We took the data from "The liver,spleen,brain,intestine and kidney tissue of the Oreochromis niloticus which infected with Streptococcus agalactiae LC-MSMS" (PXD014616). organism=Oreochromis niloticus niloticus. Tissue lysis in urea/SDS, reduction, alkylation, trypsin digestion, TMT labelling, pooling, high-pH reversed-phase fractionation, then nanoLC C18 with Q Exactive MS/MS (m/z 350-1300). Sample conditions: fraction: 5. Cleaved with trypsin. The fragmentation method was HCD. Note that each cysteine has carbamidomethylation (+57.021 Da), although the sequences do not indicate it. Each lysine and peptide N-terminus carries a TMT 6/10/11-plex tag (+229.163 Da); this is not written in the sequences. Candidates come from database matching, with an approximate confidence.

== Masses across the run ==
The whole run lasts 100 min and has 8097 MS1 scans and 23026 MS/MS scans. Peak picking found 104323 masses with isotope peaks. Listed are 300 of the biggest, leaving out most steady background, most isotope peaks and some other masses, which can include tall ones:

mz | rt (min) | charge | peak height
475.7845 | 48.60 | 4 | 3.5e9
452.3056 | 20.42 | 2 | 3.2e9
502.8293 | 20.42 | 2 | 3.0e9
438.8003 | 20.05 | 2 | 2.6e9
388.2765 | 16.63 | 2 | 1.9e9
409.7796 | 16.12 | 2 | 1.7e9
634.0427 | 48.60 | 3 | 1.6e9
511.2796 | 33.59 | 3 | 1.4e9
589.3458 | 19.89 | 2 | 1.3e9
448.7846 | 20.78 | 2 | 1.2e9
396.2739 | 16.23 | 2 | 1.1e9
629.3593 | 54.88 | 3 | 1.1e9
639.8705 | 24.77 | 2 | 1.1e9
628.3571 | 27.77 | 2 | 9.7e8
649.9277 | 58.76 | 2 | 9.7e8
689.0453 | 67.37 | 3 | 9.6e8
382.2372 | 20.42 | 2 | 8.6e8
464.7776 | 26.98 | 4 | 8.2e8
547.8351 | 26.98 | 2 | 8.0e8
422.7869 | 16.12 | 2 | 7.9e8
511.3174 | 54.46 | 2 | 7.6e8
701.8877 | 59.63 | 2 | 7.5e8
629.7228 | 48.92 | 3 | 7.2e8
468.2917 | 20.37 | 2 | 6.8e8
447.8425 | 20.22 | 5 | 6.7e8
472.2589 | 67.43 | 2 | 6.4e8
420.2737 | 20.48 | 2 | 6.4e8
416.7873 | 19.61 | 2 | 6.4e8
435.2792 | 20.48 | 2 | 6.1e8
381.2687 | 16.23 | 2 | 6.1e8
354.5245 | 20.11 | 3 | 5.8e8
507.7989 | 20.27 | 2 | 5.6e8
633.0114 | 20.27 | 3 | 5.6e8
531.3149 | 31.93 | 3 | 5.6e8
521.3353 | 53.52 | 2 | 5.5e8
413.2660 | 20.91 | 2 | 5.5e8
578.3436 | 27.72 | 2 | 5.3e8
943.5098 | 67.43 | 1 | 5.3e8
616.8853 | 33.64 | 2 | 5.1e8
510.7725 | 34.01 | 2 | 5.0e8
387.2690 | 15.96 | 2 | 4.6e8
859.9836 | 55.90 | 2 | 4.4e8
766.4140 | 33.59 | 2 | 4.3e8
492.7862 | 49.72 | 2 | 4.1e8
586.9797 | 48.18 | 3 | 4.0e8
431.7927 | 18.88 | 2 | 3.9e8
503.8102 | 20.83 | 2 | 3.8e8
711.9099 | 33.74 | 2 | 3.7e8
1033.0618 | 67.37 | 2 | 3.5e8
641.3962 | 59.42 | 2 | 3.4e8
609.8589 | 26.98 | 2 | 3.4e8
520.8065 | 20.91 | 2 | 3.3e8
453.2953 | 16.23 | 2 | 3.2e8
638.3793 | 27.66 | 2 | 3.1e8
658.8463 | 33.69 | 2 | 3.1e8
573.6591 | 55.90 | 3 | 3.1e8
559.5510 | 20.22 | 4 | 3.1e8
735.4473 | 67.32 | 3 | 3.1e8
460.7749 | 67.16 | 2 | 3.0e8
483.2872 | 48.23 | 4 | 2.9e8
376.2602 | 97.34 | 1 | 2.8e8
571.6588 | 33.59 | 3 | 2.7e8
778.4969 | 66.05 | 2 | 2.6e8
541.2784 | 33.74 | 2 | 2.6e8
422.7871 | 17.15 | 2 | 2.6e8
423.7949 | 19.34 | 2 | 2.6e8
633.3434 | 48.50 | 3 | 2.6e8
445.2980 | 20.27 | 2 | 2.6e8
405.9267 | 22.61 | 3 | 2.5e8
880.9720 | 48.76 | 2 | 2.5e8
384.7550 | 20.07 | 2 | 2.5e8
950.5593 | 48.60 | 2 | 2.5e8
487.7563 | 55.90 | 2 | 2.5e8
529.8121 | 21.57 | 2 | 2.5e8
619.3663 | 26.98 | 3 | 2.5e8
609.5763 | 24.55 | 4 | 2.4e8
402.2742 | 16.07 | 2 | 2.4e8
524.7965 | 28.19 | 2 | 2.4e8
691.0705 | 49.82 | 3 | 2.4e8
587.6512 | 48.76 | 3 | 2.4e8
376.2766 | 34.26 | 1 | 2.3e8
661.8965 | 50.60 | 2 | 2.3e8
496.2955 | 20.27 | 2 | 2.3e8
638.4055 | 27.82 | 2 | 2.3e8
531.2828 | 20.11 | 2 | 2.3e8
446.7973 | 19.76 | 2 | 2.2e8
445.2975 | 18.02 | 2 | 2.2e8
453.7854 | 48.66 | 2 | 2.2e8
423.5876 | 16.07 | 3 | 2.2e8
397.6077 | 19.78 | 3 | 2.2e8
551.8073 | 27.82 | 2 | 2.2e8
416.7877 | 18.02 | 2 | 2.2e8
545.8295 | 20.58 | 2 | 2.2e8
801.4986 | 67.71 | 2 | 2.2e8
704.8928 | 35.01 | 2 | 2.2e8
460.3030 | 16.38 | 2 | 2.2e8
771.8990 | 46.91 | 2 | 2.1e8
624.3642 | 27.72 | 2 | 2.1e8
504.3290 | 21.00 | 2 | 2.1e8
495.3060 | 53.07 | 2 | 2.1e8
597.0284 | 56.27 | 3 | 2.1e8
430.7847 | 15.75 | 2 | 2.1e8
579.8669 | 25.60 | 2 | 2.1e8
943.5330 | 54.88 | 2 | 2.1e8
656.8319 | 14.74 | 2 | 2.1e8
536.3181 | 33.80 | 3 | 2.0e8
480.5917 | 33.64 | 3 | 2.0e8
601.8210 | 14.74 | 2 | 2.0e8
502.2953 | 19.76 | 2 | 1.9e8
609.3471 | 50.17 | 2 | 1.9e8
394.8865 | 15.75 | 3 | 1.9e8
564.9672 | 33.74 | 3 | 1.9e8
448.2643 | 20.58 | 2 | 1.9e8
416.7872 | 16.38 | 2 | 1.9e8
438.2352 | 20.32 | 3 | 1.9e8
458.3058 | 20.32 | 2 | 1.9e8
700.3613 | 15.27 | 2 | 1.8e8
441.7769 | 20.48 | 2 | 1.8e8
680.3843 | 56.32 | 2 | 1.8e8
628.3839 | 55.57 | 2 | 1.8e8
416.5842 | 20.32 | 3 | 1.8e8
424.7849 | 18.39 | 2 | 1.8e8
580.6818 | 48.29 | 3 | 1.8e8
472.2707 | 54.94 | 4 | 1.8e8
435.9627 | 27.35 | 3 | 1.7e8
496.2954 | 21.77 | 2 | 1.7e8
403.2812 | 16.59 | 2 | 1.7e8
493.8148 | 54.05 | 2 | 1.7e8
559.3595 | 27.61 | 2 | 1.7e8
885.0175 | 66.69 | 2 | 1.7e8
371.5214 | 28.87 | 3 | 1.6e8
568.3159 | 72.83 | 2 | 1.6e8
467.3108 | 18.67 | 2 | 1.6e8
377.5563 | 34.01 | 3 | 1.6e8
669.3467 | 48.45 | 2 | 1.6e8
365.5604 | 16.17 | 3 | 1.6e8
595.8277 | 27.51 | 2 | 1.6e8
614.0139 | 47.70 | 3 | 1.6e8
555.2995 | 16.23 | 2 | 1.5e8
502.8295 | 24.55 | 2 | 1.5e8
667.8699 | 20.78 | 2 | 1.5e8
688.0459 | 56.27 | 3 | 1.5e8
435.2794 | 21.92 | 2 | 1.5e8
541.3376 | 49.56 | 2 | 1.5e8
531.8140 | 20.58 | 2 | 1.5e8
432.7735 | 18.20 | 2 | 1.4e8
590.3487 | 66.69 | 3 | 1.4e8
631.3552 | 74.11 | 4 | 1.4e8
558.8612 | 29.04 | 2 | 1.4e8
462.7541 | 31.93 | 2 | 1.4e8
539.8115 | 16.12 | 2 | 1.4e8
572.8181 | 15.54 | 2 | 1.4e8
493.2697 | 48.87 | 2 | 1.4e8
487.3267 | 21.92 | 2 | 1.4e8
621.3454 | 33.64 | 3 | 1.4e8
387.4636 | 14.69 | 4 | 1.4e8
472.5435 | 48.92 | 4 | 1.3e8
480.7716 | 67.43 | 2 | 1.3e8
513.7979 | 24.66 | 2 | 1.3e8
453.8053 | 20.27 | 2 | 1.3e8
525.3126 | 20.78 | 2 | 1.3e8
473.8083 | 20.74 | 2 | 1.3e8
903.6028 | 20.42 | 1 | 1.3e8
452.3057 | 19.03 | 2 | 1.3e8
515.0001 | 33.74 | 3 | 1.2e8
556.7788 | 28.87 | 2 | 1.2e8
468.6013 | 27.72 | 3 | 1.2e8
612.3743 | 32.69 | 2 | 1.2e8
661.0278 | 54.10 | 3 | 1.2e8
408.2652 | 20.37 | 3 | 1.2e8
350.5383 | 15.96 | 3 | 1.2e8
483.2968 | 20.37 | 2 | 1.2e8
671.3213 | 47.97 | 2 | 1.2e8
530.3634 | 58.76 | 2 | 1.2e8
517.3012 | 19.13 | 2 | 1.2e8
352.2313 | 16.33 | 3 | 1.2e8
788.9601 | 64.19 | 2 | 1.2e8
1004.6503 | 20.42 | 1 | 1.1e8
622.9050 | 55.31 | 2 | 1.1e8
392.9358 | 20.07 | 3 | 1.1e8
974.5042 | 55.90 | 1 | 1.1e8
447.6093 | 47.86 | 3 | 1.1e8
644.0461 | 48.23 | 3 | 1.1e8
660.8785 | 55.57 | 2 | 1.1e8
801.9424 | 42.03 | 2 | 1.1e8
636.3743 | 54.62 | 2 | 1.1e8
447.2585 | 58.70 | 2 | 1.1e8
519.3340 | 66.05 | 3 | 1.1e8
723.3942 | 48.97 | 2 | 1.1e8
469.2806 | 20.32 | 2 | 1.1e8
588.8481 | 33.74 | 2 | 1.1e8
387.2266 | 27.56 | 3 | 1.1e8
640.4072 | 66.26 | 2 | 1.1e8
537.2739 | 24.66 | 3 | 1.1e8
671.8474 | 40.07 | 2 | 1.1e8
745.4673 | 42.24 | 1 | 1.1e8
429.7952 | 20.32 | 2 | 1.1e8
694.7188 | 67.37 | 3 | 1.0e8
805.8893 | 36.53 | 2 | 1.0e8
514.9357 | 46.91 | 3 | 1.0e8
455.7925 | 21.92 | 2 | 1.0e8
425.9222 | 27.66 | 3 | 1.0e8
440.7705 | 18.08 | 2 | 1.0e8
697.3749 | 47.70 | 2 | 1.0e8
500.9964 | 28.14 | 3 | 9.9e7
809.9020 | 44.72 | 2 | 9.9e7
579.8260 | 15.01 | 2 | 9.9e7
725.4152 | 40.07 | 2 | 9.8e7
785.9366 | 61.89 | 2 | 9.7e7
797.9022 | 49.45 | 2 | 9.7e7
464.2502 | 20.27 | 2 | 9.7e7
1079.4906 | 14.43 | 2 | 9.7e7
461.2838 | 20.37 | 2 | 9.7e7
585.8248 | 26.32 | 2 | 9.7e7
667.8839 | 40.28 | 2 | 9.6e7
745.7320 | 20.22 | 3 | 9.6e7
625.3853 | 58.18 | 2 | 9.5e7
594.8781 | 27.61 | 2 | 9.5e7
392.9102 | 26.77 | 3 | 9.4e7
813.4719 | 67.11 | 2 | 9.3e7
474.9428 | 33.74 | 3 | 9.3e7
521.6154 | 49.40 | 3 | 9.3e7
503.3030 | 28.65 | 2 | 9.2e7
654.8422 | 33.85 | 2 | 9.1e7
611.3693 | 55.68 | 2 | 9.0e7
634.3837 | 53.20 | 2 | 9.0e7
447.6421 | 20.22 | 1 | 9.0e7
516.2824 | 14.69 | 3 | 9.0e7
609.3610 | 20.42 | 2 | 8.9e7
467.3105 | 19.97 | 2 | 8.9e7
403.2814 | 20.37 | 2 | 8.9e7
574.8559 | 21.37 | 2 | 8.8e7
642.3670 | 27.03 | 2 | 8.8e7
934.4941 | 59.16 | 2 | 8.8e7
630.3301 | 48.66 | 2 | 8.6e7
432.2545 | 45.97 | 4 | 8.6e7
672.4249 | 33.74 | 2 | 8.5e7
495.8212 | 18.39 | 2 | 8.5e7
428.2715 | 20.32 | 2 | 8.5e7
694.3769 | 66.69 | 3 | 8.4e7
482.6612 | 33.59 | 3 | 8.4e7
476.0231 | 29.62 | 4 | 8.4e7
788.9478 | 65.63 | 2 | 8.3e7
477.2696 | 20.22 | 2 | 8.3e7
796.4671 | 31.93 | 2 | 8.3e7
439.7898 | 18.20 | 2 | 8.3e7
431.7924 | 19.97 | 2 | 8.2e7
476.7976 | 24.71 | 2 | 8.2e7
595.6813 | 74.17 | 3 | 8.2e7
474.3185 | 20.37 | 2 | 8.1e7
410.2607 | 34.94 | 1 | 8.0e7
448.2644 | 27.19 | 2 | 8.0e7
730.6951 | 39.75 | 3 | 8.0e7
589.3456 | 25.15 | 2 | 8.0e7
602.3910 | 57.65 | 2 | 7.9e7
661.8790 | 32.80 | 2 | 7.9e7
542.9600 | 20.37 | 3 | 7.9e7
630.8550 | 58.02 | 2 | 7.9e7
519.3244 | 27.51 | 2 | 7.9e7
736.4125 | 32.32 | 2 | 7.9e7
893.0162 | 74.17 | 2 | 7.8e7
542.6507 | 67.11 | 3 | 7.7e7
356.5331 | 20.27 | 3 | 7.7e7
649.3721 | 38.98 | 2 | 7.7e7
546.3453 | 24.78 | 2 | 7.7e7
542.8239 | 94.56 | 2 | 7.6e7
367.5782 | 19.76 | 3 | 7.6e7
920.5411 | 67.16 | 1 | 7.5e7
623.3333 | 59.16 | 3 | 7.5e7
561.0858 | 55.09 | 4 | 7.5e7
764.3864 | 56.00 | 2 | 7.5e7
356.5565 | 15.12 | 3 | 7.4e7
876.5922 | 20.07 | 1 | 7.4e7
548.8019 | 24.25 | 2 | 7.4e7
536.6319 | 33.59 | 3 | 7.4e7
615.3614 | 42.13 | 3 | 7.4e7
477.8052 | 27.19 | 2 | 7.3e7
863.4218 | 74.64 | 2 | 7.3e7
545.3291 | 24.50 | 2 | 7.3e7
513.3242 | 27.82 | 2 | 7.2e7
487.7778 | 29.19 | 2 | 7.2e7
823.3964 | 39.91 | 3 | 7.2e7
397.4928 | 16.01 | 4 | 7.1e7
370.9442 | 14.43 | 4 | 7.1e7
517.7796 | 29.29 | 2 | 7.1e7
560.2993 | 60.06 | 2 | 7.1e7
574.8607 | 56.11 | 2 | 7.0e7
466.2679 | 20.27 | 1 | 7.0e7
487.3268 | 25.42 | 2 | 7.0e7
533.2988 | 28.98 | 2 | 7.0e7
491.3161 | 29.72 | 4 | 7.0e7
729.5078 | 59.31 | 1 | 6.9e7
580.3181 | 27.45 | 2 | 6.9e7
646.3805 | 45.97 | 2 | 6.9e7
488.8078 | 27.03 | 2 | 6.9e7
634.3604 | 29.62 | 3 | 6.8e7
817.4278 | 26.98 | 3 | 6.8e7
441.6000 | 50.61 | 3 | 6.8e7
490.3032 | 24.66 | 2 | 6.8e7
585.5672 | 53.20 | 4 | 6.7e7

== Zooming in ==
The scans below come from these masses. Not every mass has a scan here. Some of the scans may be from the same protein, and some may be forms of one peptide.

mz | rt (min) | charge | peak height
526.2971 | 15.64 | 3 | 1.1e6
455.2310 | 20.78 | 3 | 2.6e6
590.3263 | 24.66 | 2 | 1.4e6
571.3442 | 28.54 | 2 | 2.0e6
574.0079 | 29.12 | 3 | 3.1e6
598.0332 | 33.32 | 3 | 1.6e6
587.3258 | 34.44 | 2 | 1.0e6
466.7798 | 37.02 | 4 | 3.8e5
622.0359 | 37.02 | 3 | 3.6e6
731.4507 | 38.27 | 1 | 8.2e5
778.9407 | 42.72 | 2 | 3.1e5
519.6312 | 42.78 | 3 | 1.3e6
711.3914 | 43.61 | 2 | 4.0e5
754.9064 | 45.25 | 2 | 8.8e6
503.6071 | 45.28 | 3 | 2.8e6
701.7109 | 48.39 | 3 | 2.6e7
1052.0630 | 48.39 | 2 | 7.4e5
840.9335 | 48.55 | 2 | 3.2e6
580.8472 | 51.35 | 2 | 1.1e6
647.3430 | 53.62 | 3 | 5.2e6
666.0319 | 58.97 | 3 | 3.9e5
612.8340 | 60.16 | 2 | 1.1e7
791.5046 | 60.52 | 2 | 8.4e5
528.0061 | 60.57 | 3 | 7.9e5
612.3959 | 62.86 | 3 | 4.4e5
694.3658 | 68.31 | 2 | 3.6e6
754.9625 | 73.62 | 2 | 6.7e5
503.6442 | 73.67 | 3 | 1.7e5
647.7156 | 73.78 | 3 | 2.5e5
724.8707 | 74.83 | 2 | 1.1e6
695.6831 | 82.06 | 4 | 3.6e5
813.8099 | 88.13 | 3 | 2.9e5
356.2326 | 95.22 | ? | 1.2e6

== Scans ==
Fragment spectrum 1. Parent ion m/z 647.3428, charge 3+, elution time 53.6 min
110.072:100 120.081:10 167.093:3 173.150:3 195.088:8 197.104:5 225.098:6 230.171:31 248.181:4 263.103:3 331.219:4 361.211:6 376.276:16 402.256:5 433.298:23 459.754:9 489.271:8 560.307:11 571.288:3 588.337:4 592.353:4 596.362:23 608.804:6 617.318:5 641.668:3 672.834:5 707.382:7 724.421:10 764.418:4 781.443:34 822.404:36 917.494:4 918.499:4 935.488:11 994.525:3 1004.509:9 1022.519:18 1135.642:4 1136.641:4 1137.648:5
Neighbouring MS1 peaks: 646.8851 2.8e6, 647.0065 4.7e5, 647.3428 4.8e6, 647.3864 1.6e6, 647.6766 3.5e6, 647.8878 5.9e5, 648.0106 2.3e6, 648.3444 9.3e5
Labelled peaks:
- imm(H), 110.072
- imm(F), 120.081
- int HG-CO, 167.093
- int HG, 195.088
- int SH-CO, 197.104
- int SH, 225.098
- tag ion, 230.171
- int FD, 263.103
- b1, 361.211
- y1, 376.276
- y2, 433.298
- y6++, 459.754
- b2, 489.271
- b3, 560.307
- b8-H2O++, 571.288
- y3, 596.362
- b9++, 608.804
- prec-NH3+++, 641.668
- b10++, 672.834
- b4, 707.382
- y4, 724.421
- y5-NH3, 764.418
- y5, 781.443
- b5, 822.404
- y6, 918.499
- b6, 935.488
- a7, 994.525
- b7-H2O, 1004.509
- b7, 1022.519
Interpretation: MQAFDLSHGQYGK [very strong]
From: Uncharacterized protein (lamp3, A0A669ENK0)

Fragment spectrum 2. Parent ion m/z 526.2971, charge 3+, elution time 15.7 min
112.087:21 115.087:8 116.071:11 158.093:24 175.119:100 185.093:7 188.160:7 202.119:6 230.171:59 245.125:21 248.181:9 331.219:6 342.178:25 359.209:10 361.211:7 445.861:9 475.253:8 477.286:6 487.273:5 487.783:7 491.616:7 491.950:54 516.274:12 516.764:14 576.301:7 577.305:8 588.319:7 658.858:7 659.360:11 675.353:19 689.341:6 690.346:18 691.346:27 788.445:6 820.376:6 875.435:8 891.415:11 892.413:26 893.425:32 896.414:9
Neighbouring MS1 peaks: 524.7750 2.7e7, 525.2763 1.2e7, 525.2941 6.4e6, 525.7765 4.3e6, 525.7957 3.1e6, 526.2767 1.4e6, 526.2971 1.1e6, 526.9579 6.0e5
Labelled peaks: no assignments
Interpretation: unidentified

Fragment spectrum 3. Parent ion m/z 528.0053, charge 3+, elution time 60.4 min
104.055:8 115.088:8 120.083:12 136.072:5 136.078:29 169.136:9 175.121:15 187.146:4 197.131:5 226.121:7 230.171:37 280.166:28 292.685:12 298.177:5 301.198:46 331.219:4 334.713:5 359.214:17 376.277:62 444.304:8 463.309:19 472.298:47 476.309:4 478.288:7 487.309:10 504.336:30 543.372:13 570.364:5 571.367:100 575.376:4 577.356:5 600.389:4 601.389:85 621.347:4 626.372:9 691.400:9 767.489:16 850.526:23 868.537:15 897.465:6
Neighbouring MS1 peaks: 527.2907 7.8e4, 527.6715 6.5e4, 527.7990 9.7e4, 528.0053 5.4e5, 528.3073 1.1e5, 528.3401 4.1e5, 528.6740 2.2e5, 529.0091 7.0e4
Labelled peaks:
- int VP-CO, 169.136
- int VP, 197.131
- int PQ, 226.121
- tag ion, 230.171
- int PVT-H2O, 280.166
- y3-NH3++, 292.685
- int PVT, 298.177
- y3++, 301.198
- a1, 331.219
- b1, 359.214
- y1, 376.277
- a2, 444.304
- b2, 472.298
- y2-NH3, 487.309
- y2, 504.336
- a3, 543.372
- b3, 571.367
- y3, 601.389
- b5, 767.489
- b6-H2O, 850.526
- b6, 868.537
Interpretation: EIVPVTIPQK [very strong]
From: acetyl-CoA C-acetyltransferase (ACAT1, A0A669CA51)

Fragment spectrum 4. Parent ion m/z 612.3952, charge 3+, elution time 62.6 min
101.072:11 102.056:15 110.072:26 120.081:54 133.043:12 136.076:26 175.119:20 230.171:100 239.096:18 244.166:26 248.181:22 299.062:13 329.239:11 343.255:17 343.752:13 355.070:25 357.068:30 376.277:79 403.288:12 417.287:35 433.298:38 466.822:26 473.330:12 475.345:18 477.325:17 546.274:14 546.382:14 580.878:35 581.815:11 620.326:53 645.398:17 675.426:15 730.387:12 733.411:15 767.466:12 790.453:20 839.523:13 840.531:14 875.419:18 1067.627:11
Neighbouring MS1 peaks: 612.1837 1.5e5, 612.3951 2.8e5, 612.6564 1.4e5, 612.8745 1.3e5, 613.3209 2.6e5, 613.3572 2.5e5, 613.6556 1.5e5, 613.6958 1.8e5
Labelled peaks:
- imm(E), 102.056
- imm(F), 120.081
- tag ion, 230.171
- b2++, 343.752
- y1, 376.277
- b3++, 417.287
- y2, 433.298
- b4++, 466.822
- y3, 546.382
- b6++, 580.878
- b7++, 645.398
- y4, 675.426
- y5, 790.453
Interpretation: KVFVIDEIGK [very strong]
From: Nucleoside-triphosphatase, cancer-related (NTPCR, I3JV50)

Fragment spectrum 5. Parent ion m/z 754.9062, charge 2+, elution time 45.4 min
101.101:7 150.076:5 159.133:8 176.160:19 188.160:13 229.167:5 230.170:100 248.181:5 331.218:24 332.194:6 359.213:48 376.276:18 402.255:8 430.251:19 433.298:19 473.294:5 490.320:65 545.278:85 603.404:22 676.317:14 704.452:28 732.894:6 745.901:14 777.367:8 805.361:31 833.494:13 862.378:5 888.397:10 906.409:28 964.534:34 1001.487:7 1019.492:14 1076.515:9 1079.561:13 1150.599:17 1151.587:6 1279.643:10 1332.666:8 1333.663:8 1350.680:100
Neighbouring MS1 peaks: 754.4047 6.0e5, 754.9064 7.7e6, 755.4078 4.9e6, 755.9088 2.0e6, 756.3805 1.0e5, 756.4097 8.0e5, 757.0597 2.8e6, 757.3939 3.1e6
Labelled peaks:
- tag ion, 230.170
- a1, 331.218
- b1, 359.213
- y1, 376.276
- a2, 402.255
- b2, 430.251
- y2, 433.298
- y3-NH3, 473.294
- y3, 490.320
- b3, 545.278
- y4, 603.404
- b4, 676.317
- y5, 704.452
- prec-H2O++, 745.901
- a5, 777.367
- b5, 805.361
- y6, 833.494
- b6-H2O, 888.397
- b6, 906.409
- y7, 964.534
- b7-H2O, 1001.487
- b7, 1019.492
- b8, 1076.515
- y8, 1079.561
- y9, 1150.599
Interpretation: EADMETIGGK [very strong]
From: Fatty acid-binding protein, liver-type (FABP6, I3JR85)

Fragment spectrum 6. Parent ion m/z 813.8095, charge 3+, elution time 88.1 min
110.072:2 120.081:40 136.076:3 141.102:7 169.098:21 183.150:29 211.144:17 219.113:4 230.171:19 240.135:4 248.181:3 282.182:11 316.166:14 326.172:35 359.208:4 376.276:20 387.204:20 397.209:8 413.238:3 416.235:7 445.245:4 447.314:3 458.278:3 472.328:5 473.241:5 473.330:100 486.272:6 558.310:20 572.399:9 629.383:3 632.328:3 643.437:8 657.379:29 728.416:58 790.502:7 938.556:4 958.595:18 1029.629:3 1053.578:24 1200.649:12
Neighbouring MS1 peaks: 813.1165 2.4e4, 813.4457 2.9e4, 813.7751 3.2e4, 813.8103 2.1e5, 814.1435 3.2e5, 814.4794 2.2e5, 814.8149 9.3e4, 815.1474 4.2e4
Labelled peaks:
- imm(F), 120.081
- int AP-CO, 141.102
- int AP, 169.098
- int PI-CO, 183.150
- int PI, 211.144
- int AF, 219.113
- tag ion, 230.171
- int APA, 240.135
- int API, 282.182
- int PAF, 316.166
- int PID, 326.172
- y1, 376.276
- int APAF, 387.204
- int APID, 397.209
- b2, 416.235
- int PIDF, 473.241
- y2, 473.330
- int PAFAV, 486.272
- b4, 558.310
- y3, 572.399
- a5, 629.383
- y4, 643.437
- b5, 657.379
- b6, 728.416
- y5, 790.502
- b8, 938.556
- y7, 958.595
- y8, 1029.629
- b9, 1053.578
- b10, 1200.649
Interpretation: ADAAVAPIDFPIAPAFAVPK [very strong]
From: acetyl-CoA C-acetyltransferase (ACAT1, A0A669CA51)

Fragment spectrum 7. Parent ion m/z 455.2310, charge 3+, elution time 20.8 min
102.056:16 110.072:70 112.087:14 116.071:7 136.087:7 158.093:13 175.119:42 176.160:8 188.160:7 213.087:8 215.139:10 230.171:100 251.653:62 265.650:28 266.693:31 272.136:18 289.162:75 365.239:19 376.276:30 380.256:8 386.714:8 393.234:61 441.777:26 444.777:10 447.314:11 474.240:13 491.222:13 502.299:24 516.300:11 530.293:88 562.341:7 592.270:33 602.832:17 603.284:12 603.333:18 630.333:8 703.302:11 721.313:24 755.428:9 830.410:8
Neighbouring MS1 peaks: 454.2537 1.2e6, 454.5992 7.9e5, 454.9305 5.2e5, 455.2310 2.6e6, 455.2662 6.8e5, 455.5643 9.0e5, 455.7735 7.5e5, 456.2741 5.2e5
Labelled peaks:
- imm(E), 102.056
- imm(H), 110.072
- imm(R-NH3), 112.087
- y1-NH3, 158.093
- y1, 175.119
- tag ion, 230.171
- b2++, 265.650
- y2-NH3, 272.136
- y2, 289.162
- a1, 365.239
- b4++, 386.714
- b1, 393.234
- y4, 491.222
- a2, 502.299
- b2, 530.293
- y5, 592.270
- y6-H2O, 703.302
- y6, 721.313
Interpretation: YHLETSDNR [very strong]
From: Fascin (LOC100693740, I3IUE0)

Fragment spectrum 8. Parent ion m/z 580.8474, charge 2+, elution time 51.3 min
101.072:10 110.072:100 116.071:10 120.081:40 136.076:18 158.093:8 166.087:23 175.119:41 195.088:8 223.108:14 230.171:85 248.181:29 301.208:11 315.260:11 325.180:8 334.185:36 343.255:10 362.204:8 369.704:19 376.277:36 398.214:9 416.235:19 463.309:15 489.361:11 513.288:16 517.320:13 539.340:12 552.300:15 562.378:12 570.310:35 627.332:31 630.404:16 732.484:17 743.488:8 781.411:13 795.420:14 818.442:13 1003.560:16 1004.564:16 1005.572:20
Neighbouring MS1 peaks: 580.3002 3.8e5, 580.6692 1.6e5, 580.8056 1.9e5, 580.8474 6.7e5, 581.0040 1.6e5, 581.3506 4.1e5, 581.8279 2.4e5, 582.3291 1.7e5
Labelled peaks:
- y1-NH3, 158.093
- y1, 175.119
- tag ion, 230.171
- a1, 315.260
- b1, 343.255
- b3, 517.320
- b4, 630.404
- b5, 743.488
- y7, 818.442
Interpretation: ISSLINER [very strong]
From: Sphingomyelin phosphodiesterase 4 (SMPD4, A0A669FBL4)

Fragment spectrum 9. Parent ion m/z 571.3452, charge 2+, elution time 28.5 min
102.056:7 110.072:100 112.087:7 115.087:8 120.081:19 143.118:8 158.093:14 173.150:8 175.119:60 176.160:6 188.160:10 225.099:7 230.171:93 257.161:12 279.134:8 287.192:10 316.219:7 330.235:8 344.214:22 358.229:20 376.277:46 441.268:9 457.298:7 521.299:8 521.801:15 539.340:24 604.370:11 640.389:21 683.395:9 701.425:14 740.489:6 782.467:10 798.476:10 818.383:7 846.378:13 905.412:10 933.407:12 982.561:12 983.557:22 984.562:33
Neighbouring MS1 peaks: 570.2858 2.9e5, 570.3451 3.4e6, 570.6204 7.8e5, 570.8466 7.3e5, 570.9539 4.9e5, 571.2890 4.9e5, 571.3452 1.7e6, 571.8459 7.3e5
Labelled peaks:
- tag ion, 230.171
- b1, 287.192
- a2, 316.219
- b2, 344.214
- y1, 376.277
- b3, 441.268
- y3, 604.370
- y4, 701.425
- y5, 798.476
Interpretation: GGPPPMK [very strong]
From: RNA helicase (DDX17, A0A669CHN2)

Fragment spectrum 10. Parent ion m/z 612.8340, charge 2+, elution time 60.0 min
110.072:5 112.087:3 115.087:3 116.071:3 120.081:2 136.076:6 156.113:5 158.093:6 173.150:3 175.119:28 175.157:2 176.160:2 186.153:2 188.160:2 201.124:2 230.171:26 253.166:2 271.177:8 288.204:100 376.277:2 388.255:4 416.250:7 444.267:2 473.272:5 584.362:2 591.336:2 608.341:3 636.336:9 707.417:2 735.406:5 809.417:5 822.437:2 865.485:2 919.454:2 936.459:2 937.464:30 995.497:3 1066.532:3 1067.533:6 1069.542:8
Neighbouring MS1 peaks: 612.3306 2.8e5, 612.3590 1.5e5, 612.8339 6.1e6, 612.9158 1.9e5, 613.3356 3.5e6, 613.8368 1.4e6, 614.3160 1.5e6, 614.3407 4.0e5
Labelled peaks:
- imm(R-NH3), 112.087
- imm(Y), 136.076
- y1-NH3, 158.093
- y1, 175.119
- tag ion, 230.171
- y2-NH3, 271.177
- y2, 288.204
- a1, 388.255
- b1, 416.250
- b2, 473.272
- a3, 608.341
- b3, 636.336
- b4, 735.406
- y7, 809.417
- b5, 822.437
- b6-H2O, 919.454
- b6, 937.464
Interpretation: WGYVSDLR [very strong]
From: Zgc:153704 (ptgdsl1, I3JKI5)

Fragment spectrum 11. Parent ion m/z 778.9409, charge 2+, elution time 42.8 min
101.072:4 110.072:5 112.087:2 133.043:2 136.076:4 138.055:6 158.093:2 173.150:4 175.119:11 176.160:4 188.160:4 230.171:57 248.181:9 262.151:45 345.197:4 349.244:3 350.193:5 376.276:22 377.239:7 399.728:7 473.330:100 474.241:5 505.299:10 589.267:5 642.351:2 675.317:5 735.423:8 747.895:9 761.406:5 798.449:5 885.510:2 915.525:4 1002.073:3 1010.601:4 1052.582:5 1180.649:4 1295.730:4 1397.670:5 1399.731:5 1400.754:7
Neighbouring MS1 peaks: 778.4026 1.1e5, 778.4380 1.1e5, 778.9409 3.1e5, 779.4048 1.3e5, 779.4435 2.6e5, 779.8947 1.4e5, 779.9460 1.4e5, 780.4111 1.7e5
Labelled peaks:
- imm(Q), 101.072
- imm(H), 110.072
- imm(R-NH3), 112.087
- y1-NH3, 158.093
- y1, 175.119
- tag ion, 230.171
- y2, 262.151
- a1, 349.244
- b1, 377.239
- b2, 505.299
- b3, 642.351
- b5, 798.449
- y9, 915.525
- b7, 1010.601
- y10, 1052.582
- y11, 1180.649
- b10, 1295.730
Interpretation: FQHGVIVAVDSR [very strong]
From: Proteasome subunit beta (PSMB5, A0A669BB28)

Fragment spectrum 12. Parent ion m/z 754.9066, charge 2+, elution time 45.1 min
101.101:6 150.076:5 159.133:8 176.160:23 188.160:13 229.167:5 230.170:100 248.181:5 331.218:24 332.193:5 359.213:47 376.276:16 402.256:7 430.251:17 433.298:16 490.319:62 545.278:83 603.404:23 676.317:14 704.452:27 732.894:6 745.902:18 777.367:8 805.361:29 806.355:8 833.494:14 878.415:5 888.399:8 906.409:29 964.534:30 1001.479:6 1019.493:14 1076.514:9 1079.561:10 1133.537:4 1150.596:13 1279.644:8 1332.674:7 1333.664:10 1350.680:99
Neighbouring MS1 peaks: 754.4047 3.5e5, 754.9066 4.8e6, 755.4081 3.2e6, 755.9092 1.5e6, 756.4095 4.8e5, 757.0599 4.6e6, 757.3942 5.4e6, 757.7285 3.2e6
The same precursor as scan 5 and at about the same time. The peaks in common include scan 5's y2, y3, y4, y5, y6, y7, y8 and y9.
Labelled peaks:
- tag ion, 230.170
- a1, 331.218
- b1, 359.213
- y1, 376.276
- a2, 402.256
- b2, 430.251
- y2, 433.298
- y3, 490.319
- b3, 545.278
- y4, 603.404
- b4, 676.317
- y5, 704.452
- prec-H2O++, 745.902
- a5, 777.367
- b5, 805.361
- y6, 833.494
- a6, 878.415
- b6-H2O, 888.399
- b6, 906.409
- y7, 964.534
- b7-H2O, 1001.479
- b7, 1019.493
- b8, 1076.514
- y8, 1079.561
- b9, 1133.537
- y9, 1150.596
Interpretation: EADMETIGGK [very strong]
From: Fatty acid-binding protein, liver-type (FABP6, I3JR85)

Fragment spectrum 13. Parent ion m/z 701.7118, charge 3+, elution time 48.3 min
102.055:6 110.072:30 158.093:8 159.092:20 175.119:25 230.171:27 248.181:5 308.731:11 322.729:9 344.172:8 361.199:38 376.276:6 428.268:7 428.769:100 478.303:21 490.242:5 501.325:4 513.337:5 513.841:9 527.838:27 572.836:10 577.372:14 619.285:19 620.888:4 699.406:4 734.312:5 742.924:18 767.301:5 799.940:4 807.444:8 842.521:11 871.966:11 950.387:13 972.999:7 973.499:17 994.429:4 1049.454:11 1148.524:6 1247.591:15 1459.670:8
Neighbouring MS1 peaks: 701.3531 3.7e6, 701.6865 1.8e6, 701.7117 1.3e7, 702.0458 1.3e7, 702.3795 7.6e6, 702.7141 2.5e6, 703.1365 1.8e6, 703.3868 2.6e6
Labelled peaks:
- imm(E), 102.055
- y1-NH3, 158.093
- imm(W), 159.092
- y1, 175.119
- tag ion, 230.171
- b2++, 322.729
- y2-NH3, 344.172
- y2, 361.199
- b4++, 428.769
- b5++, 478.303
- y3, 490.242
- b6++, 527.838
- b7++, 577.372
- y4, 619.285
- b8++, 620.888
- y5, 734.312
- b10++, 742.924
- b11++, 807.444
- b12++, 871.966
- y7, 950.387
- y8, 1049.454
- y9, 1148.524
- y10, 1247.591
- y12, 1459.670
Interpretation: GKPDVVVSEDEEWR [very strong]
From: acetyl-CoA C-acetyltransferase (ACAT1, A0A669CA51)
Likely co-fragmented peptide: GLTLLDHEQVSEESCR, charge 3, m/z 701.35; its peaks: b3 501.325, y6 767.301, b6 842.521, y8 994.429

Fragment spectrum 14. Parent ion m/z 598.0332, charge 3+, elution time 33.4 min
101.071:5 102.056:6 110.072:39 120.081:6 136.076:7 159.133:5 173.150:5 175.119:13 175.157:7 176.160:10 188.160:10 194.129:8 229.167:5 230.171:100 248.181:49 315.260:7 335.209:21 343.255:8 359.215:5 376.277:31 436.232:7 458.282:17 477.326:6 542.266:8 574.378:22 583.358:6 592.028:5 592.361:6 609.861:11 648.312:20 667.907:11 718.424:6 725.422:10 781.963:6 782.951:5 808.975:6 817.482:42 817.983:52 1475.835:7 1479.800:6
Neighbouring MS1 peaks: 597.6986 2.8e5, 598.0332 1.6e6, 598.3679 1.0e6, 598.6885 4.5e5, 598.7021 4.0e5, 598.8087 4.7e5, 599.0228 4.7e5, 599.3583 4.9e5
Labelled peaks:
- tag ion, 230.171
- a1, 315.260
- b1, 343.255
- y1, 376.277
- b2, 458.282
- y2, 477.326
- y3, 574.378
- prec-H2O+++, 592.028
- prec-NH3+++, 592.361
- b7++, 609.861
- y8++, 667.907
- y9++, 725.422
Interpretation: IDTNTSKPTK [very strong]
From: Succinate dehydrogenase [ubiquinone] iron-sulfur subunit, mitochondrial (SDHB, A0A669F8N3)

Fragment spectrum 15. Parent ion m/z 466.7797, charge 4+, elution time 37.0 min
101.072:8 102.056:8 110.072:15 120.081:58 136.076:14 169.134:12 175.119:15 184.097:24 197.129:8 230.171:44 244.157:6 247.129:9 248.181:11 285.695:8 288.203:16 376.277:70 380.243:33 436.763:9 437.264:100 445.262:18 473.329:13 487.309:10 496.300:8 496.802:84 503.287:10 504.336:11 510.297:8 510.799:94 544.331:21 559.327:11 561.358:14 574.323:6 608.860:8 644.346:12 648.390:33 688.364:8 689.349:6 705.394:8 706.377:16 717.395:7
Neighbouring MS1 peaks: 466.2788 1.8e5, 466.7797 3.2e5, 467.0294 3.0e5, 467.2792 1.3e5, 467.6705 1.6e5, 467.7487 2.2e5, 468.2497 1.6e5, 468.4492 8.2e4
Labelled peaks:
- imm(Q), 101.072
- imm(F), 120.081
- int PV-CO, 169.134
- int PV, 197.129
- tag ion, 230.171
- y2-NH3++, 244.157
- y1, 376.277
- b3++, 380.243
- b4++, 437.264
- y2-NH3, 487.309
- y2, 504.336
- b5++, 510.799
- y3-NH3, 544.331
- b6++, 559.327
- y3, 561.358
- b7++, 608.860
- y4, 648.390
Interpretation: GKDNFPVSGQK [very strong]
From: UV excision repair protein RAD23 (RAD23A, I3JHE7)

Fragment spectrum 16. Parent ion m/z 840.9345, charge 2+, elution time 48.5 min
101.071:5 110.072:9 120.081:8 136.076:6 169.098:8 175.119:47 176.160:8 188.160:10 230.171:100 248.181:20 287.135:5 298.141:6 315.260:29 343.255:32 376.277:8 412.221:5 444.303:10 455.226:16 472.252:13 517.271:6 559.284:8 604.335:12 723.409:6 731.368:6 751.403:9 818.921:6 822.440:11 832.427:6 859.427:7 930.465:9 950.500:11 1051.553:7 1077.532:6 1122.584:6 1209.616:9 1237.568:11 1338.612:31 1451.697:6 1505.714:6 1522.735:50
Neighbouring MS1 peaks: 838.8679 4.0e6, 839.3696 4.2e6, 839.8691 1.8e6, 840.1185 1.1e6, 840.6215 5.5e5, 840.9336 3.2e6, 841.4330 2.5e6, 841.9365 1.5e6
Labelled peaks:
- imm(Q), 101.071
- imm(F), 120.081
- int PA, 169.098
- y1, 175.119
- tag ion, 230.171
- y2-NH3, 287.135
- int PAE, 298.141
- a1, 315.260
- b1, 343.255
- b2, 444.303
- y4-NH3, 455.226
- y4, 472.252
- y5, 559.284
- b3, 604.335
- a4, 723.409
- y7, 731.368
- b4, 751.403
- b5, 822.440
- prec-NH3++, 832.427
- y8, 859.427
- y9, 930.465
- b6, 950.500
- b7, 1051.553
- y10, 1077.532
- b8, 1122.584
- b9, 1209.616
- y11, 1237.568
- y12, 1338.612
Interpretation: ITCFAQTASPAER [very strong]
From: Fascin (LOC100693740, I3IUE0)

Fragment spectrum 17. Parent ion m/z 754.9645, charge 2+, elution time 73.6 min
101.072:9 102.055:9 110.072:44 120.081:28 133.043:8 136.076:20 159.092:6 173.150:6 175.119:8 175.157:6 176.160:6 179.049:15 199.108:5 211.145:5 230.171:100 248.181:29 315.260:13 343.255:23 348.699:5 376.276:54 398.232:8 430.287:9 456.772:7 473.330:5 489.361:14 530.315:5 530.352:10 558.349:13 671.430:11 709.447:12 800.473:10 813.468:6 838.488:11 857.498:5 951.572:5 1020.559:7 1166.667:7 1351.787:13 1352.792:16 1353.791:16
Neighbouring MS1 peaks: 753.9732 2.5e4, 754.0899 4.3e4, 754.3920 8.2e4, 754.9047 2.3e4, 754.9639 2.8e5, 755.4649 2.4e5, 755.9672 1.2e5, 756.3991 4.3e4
Labelled peaks:
- imm(Q), 101.072
- imm(E), 102.055
- imm(Y), 136.076
- tag ion, 230.171
- a1, 315.260
- b1, 343.255
- y1, 376.276
- b2, 430.287
- y2, 489.361
- a3, 530.352
- b3, 558.349
- b4, 671.430
- y4, 709.447
- b5, 800.473
- y5, 838.488
- b6, 857.498
- y6, 951.572
- b7, 1020.559
- y8, 1166.667
Interpretation: LSQIEGYLK [strong]
From: Nuclear cap binding protein subunit 1 (NCBP1, A0A669DEC4)

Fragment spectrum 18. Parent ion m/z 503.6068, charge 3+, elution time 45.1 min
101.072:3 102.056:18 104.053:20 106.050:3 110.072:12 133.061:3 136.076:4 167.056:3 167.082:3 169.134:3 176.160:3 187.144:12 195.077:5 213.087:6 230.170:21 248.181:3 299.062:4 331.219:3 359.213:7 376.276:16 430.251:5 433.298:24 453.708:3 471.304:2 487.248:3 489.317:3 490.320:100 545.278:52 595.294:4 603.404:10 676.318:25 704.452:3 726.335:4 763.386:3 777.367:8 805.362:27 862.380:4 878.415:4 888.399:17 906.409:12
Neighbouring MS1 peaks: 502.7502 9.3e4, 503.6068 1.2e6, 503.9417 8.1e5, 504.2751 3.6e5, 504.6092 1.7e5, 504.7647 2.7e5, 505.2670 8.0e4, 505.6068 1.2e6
The same neutral mass as scan 12, in a different charge state and at about the same time. The peaks in common include scan 12's b4, b5, b6, y1, y2, y3, y4 and y5.
Labelled peaks:
- imm(E), 102.056
- imm(M), 104.053
- tag ion, 230.170
- a1, 331.219
- b1, 359.213
- y1, 376.276
- b2, 430.251
- y2, 433.298
- y3, 490.320
- b3, 545.278
- y4, 603.404
- b4, 676.318
- y5, 704.452
- a5, 777.367
- b5, 805.362
- a6, 878.415
- b6-H2O, 888.399
- b6, 906.409
Interpretation: EADMETIGGK [very strong]
From: Fatty acid-binding protein, liver-type (FABP6, I3JR85)

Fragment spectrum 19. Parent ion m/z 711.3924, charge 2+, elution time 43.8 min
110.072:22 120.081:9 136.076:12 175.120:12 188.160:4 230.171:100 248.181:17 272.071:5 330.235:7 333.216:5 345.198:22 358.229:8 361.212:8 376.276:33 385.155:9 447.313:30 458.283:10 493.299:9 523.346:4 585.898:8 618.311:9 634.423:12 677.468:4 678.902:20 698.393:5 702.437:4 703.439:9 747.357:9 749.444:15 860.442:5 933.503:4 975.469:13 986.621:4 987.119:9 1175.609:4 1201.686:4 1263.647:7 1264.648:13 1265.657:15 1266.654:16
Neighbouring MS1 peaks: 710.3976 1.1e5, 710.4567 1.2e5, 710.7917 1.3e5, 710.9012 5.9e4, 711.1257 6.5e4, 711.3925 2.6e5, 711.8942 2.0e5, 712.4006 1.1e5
Labelled peaks:
- tag ion, 230.171
- a1, 333.216
- b1, 361.212
- y1, 376.276
- y2, 447.313
- b3, 618.311
- b4, 747.357
- b5, 860.442
- y6, 933.503
- b6, 975.469
Interpretation: MQEELDAK [very strong]
From: Selenoprotein S (selenos, I3JZQ1)

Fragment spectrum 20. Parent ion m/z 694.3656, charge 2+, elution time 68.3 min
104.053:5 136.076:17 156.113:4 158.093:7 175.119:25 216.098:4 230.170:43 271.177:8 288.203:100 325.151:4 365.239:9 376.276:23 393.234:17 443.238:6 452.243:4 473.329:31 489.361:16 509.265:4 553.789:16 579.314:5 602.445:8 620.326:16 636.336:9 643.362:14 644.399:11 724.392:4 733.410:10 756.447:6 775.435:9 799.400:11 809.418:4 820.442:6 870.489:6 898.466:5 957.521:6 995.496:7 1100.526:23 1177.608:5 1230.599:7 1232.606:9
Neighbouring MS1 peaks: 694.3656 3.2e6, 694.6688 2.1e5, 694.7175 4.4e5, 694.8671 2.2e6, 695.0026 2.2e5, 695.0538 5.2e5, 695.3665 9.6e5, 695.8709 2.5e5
Against scan 10, the neutral mass is about 163.06 Da heavier. Shared peaks include scan 10's y1, y2 and y7. Moved by the same mass: that scan's b1 to 579.314 (b2 here), b2 to 636.336 (b3 here), b3 to 799.400 (b4 here), b4 to 898.466 (b5 here), b6 to 1100.526 (b7 here).
Labelled peaks:
- imm(Y), 136.076
- y1-NH3, 158.093
- y1, 175.119
- tag ion, 230.170
- y2-NH3, 271.177
- y2, 288.203
- a1, 365.239
- b1, 393.234
- b2, 579.314
- b3, 636.336
- b4, 799.400
- y7, 809.418
- b5, 898.466
- y8, 995.496
- b7, 1100.526
Interpretation: YWGYVSDLR [very strong]
From: Zgc:153704 (ptgdsl1, I3JKI5)

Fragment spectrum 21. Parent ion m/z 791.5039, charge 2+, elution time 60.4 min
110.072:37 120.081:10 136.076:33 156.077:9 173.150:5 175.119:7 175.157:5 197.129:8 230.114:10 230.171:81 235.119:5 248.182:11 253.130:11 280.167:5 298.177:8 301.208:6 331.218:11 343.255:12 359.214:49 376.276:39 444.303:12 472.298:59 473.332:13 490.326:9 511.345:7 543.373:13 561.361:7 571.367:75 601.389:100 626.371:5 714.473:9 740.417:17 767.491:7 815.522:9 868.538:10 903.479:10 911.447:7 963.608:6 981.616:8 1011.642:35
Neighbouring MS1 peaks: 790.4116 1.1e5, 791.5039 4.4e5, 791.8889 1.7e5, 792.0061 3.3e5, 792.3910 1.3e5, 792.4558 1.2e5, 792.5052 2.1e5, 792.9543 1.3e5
The same neutral mass as scan 3, at another charge and at about the same time. Recurring here: scan 3's b1, b2, b3, b5, b6, y1 and y3.
Labelled peaks:
- int VP, 197.129
- tag ion, 230.171
- int PVT-H2O, 280.167
- int PVT, 298.177
- a1, 331.218
- b1, 359.214
- y1, 376.276
- a2, 444.303
- b2, 472.298
- a3, 543.373
- b3, 571.367
- y3, 601.389
- y4, 714.473
- b5, 767.491
- y5, 815.522
- b6, 868.538
- b7-H2O, 963.608
- b7, 981.616
- y7, 1011.642
Interpretation: EIVPVTIPQK [very strong]
From: acetyl-CoA C-acetyltransferase (ACAT1, A0A669CA51)

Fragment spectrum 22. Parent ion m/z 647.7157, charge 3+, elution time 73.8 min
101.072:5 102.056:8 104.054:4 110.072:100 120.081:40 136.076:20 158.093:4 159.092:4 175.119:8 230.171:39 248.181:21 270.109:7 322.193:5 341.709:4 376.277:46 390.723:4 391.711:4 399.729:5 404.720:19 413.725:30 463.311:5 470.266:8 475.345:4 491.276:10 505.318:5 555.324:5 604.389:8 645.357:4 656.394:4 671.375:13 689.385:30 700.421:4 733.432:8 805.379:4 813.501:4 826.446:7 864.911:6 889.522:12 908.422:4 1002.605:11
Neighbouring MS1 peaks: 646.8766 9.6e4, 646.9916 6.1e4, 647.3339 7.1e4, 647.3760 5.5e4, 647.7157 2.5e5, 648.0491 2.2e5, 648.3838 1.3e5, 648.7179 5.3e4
Labelled peaks:
- imm(E), 102.056
- imm(H), 110.072
- imm(F), 120.081
- tag ion, 230.171
- y1, 376.277
- b5-H2O++, 404.720
- b5++, 413.725
- b6++, 470.266
- b8++, 555.324
- y3, 604.389
- b4-H2O, 671.375
- b4, 689.385
- y4, 733.432
- b5, 826.446
- y6, 889.522
- y7, 1002.605
Interpretation: FNPTHILGVELDK [very strong]
From: RNA methyltransferase (LOC100710444, A0A669E586)

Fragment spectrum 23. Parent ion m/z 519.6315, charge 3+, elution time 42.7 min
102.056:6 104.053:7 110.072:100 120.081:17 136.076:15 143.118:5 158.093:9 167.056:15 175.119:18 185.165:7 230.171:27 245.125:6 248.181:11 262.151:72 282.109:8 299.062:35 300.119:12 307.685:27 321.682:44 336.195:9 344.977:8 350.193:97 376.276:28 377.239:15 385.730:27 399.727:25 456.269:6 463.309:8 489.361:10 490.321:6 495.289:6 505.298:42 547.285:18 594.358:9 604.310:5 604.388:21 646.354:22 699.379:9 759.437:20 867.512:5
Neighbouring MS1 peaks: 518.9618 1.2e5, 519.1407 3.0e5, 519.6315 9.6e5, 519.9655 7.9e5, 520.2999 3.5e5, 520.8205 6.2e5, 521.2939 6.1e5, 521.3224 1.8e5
The same neutral mass as scan 11, at another charge and at about the same time. The peaks in common include scan 11's b1, b2, y1 and y2.
Labelled peaks:
- imm(H), 110.072
- imm(F), 120.081
- y1-NH3, 158.093
- y1, 175.119
- tag ion, 230.171
- y2-NH3, 245.125
- y2, 262.151
- b3++, 321.682
- b4++, 350.193
- b1, 377.239
- b5++, 399.727
- b6++, 456.269
- b2, 505.298
- y5, 547.285
- y6, 646.354
- b4, 699.379
- y7, 759.437
Interpretation: FQHGVIVAVDSR [very strong]
From: Proteasome subunit beta (PSMB5, A0A669BB28)

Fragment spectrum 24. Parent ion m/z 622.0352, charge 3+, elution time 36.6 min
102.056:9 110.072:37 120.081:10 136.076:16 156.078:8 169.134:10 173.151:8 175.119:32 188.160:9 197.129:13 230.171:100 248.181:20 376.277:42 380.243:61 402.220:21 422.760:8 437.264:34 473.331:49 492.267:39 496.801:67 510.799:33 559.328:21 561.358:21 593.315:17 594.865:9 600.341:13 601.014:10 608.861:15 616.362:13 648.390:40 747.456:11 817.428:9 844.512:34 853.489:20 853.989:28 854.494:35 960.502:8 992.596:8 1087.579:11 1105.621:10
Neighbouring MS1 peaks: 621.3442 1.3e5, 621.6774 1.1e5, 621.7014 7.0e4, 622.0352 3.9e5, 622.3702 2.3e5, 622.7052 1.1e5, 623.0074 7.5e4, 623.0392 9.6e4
Same neutral mass as scan 15, at another charge and at about the same time. Recurring here: that scan's b3++, b4++, b5++, b6++, b7++, y1, y3 and y4.
Labelled peaks:
- imm(F), 120.081
- tag ion, 230.171
- y1, 376.277
- b3++, 380.243
- y6++, 422.760
- b4++, 437.264
- b5++, 510.799
- b6++, 559.328
- y3, 561.358
- b7-NH3++, 600.341
- b7++, 608.861
- prec-NH3+++, 616.362
- y4, 648.390
- y5, 747.456
- y6, 844.512
- y8, 1105.621
Interpretation: GKDNFPVSGQK [very strong]
From: UV excision repair protein RAD23 (RAD23A, I3JHE7)

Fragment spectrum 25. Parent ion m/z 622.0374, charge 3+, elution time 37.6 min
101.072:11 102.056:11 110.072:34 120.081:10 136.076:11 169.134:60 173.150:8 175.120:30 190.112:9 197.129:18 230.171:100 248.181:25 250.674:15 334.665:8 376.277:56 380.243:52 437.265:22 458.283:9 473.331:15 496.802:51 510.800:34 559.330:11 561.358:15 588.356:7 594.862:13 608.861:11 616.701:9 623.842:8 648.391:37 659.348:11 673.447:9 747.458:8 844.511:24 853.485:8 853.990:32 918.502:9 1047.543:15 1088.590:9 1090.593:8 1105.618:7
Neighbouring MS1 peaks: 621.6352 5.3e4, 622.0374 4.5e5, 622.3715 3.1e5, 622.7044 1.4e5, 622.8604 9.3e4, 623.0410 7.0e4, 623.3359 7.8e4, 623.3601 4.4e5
Same neutral mass as scan 15, in a different charge state. Recurring here: scan 15's b3++, b4++, b5++, b6++, b7++, y1, y3 and y4.
Labelled peaks:
- imm(Q), 101.072
- imm(F), 120.081
- tag ion, 230.171
- y1, 376.277
- b3++, 380.243
- b4++, 437.265
- b5++, 510.800
- b6++, 559.330
- y3, 561.358
- b7++, 608.861
- y4, 648.391
- y5, 747.458
- y6, 844.511
- y8-NH3, 1088.590
- y8, 1105.618
Interpretation: GKDNFPVSGQK [very strong]
From: UV excision repair protein RAD23 (RAD23A, I3JHE7)

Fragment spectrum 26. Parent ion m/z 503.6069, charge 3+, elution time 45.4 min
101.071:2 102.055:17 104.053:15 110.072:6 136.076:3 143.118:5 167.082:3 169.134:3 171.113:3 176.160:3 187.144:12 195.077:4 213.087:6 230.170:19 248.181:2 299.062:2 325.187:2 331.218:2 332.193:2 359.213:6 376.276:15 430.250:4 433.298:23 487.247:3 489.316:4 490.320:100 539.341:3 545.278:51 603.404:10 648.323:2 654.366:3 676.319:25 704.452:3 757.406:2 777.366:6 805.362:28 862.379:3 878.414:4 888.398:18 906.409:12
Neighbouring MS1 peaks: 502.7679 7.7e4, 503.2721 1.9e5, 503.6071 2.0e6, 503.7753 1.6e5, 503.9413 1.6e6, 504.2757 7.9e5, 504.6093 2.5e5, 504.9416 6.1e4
Same neutral mass as scan 12, at another charge and at about the same time. Recurring here: that scan's b4, b5, b6, y1, y2, y3, y4 and y5.
Labelled peaks:
- imm(E), 102.055
- imm(M), 104.053
- int IG-CO, 143.118
- int IG, 171.113
- tag ion, 230.170
- a1, 331.218
- b1, 359.213
- y1, 376.276
- b2, 430.250
- y2, 433.298
- y3, 490.320
- b3, 545.278
- y4, 603.404
- a4, 648.323
- b4, 676.319
- y5, 704.452
- a5, 777.366
- b5, 805.362
- a6, 878.414
- b6-H2O, 888.398
- b6, 906.409
Interpretation: EADMETIGGK [very strong]
From: Fatty acid-binding protein, liver-type (FABP6, I3JR85)

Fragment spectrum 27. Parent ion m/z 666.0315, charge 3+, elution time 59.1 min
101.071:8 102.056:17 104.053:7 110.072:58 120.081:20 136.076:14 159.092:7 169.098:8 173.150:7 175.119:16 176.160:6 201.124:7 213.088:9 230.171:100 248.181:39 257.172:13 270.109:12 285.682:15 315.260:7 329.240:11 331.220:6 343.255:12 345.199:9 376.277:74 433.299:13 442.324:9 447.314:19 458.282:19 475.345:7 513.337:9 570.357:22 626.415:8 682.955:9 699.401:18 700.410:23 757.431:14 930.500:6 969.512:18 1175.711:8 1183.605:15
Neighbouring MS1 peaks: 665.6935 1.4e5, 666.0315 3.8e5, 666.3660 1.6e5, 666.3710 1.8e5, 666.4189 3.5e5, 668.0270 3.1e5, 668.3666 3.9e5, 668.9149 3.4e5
Labelled peaks: no assignments
Interpretation: no peptide assigned

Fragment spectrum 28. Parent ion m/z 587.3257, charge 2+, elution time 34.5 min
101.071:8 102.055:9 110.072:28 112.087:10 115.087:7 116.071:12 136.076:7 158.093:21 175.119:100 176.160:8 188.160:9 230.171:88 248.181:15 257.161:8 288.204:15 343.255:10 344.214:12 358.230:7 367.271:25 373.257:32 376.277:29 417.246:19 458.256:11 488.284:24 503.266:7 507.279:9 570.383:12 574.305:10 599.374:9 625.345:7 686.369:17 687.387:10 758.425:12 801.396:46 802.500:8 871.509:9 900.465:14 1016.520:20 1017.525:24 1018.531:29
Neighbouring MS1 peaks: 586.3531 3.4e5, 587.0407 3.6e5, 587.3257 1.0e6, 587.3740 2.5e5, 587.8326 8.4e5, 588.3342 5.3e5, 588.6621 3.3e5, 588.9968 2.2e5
Labelled peaks:
- imm(R-NH3), 112.087
- y1-NH3, 158.093
- y1, 175.119
- tag ion, 230.171
- y2-NH3, 257.161
- b1, 344.214
- y3, 373.257
- b2, 458.256
- y4, 488.284
- b4, 686.369
- b5, 801.396
- b6, 900.465
Interpretation: NNIDDVVR [very strong]
From: Phosphatidylinositol 3,4,5-trisphosphate 3-phosphatase and dual-specificity protein phosphatase PTEN (PTEN, I3IV47)

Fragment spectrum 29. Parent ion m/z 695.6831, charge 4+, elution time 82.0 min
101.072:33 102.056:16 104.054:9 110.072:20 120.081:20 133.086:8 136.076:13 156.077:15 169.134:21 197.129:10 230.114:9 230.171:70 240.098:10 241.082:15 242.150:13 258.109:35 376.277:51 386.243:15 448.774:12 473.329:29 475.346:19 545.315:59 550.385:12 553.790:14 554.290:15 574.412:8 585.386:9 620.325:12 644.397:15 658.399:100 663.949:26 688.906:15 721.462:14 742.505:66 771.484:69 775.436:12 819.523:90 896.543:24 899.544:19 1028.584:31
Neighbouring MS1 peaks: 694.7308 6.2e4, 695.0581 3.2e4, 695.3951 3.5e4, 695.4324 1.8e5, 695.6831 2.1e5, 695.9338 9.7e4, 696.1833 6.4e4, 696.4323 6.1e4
Labelled peaks: no assignments
Interpretation: no reliable match

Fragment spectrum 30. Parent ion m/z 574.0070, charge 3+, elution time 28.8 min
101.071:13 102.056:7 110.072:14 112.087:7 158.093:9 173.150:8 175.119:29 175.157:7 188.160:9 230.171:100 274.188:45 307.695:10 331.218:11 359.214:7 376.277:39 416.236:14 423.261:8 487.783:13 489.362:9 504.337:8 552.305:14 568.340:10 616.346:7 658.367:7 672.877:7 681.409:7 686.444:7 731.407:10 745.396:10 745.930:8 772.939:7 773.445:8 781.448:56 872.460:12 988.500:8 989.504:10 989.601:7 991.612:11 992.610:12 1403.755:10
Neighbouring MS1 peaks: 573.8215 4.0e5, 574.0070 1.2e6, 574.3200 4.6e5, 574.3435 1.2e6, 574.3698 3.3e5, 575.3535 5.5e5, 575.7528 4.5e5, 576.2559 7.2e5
Labelled peaks:
- imm(Q), 101.071
- imm(E), 102.056
- tag ion, 230.171
- a1, 331.218
- b1, 359.214
- y1, 376.277
- b3++, 423.261
- b4++, 487.783
- y2, 504.337
- b5++, 552.305
- prec-NH3+++, 568.340
- b7++, 672.877
- y7++, 681.409
- int KEEE, 745.396
Interpretation: EKEEEIQK [strong]
From: a variant or close relative of GTPase IMAP family member 8 (LOC102080448, A0A669BZ05)

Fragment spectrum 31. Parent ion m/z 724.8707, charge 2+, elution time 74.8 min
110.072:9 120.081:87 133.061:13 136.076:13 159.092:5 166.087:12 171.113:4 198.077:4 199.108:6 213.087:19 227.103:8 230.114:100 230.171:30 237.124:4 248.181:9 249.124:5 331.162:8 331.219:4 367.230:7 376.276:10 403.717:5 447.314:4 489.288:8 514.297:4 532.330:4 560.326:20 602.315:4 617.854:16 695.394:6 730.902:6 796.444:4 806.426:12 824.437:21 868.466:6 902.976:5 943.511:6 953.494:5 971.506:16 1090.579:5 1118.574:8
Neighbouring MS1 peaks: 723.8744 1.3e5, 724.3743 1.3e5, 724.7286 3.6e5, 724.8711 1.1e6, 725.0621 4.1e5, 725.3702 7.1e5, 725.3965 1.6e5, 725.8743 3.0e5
Labelled peaks:
- imm(F), 120.081
- y1, 133.061
- imm(Y), 136.076
- int TP-CO, 171.113
- int TP, 199.108
- y2-NH3, 213.087
- y2, 230.114
- tag ion, 230.171
- int TF, 249.124
- y3, 331.162
- b1, 331.219
- b3, 489.288
- a4, 532.330
- b4, 560.326
- a6, 796.444
- b6-H2O, 806.426
- b6, 824.437
- a7, 943.511
- b7-H2O, 953.494
- b7, 971.506
- a8, 1090.579
- b8, 1118.574
Interpretation: TGTAYTFFTPN [very strong]
From: RNA helicase (DDX5, A0A669EUT8)

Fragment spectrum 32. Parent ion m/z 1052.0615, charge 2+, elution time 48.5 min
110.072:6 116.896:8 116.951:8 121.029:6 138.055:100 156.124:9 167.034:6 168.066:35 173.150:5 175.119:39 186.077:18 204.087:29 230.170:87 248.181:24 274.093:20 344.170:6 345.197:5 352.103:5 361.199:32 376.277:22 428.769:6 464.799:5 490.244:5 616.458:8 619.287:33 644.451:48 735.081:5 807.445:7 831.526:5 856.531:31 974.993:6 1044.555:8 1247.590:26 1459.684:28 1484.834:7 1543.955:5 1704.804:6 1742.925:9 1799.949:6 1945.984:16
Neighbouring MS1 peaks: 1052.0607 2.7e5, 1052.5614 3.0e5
The same neutral mass as scan 13, in a different charge state and at about the same time. Recurring here: that scan's b11++, y1, y2, y3, y4, y10 and y12.
Labelled peaks:
- y1, 175.119
- tag ion, 230.170
- y2-NH3, 344.170
- y2, 361.199
- y3, 490.244
- a2, 616.458
- y4, 619.287
- b2, 644.451
- b11++, 807.445
- b4, 856.531
- y10, 1247.590
- y12, 1459.684
- b10, 1484.834
- b12, 1742.925
Interpretation: GKPDVVVSEDEEWR [strong]
From: acetyl-CoA C-acetyltransferase (ACAT1, A0A669CA51)

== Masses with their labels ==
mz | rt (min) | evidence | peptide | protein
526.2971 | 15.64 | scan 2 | unlabelled | -
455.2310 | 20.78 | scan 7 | YHLETSDNR | Fascin (I3IUE0)
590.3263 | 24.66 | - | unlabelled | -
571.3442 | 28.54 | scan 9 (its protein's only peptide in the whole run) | GGPPPMK | DDX17 (rests on one peptide)
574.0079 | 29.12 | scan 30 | EKEEEIQK | a variant or close relative of GTPase IMAP family member 8 (A0A669BZ05)
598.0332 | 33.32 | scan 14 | IDTNTSKPTK | SDHB
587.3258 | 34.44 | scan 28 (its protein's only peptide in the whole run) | NNIDDVVR | PTEN (rests on one peptide)
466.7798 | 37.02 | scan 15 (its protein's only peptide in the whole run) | GKDNFPVSGQK | RAD23A (rests on one peptide)
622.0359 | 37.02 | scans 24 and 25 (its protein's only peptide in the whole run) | GKDNFPVSGQK | RAD23A (rests on one peptide)
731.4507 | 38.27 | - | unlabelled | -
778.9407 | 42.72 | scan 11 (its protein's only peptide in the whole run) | FQHGVIVAVDSR | PSMB5 (rests on one peptide)
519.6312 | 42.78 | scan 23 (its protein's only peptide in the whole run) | FQHGVIVAVDSR | PSMB5 (rests on one peptide)
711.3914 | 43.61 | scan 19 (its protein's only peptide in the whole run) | MQEELDAK | selenos (rests on one peptide)
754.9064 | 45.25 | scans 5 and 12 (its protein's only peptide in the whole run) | EADMETIGGK | FABP6 (rests on one peptide)
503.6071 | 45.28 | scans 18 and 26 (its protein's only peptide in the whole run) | EADMETIGGK | FABP6 (rests on one peptide)
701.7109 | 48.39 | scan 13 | GKPDVVVSEDEEWR | ACAT1
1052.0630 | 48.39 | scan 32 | GKPDVVVSEDEEWR | ACAT1
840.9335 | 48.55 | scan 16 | ITCFAQTASPAER | Fascin (I3IUE0)
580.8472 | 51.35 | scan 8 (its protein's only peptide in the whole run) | ISSLINER | SMPD4 (rests on one peptide)
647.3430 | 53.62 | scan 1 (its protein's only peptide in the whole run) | MQAFDLSHGQYGK | lamp3 (rests on one peptide)
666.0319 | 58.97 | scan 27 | unlabelled | -
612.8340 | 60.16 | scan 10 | WGYVSDLR | ptgdsl1
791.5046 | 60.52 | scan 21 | EIVPVTIPQK | ACAT1
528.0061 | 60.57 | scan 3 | EIVPVTIPQK | ACAT1
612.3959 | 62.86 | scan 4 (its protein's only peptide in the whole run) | KVFVIDEIGK | NTPCR (rests on one peptide)
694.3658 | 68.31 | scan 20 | YWGYVSDLR | ptgdsl1
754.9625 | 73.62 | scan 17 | LSQIEGYLK | NCBP1
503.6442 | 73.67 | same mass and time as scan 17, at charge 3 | LSQIEGYLK | NCBP1
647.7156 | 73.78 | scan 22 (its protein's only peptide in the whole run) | FNPTHILGVELDK | RNA methyltransferase (A0A669E586) (rests on one peptide)
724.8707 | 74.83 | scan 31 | TGTAYTFFTPN | DDX5
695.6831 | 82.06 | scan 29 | unlabelled | -
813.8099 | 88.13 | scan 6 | ADAAVAPIDFPIAPAFAVPK | ACAT1
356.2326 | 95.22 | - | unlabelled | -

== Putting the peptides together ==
- Scans 3, 6, 13, 21 and 32: 3 peptides of acetyl-CoA C-acetyltransferase (ACAT1, A0A669CA51). These scans cover residues 227-250 and 309-328 of its 420 residues.
- Scans 7 and 16: 2 peptides of Fascin (LOC100693740, I3IUE0). These scans cover residues 118-130 and 183-191 of its 492 residues.
- Scans 10 and 20: 2 peptides of Zgc:153704 (ptgdsl1, I3JKI5). These scans cover residues 107-115 of its 184 residues.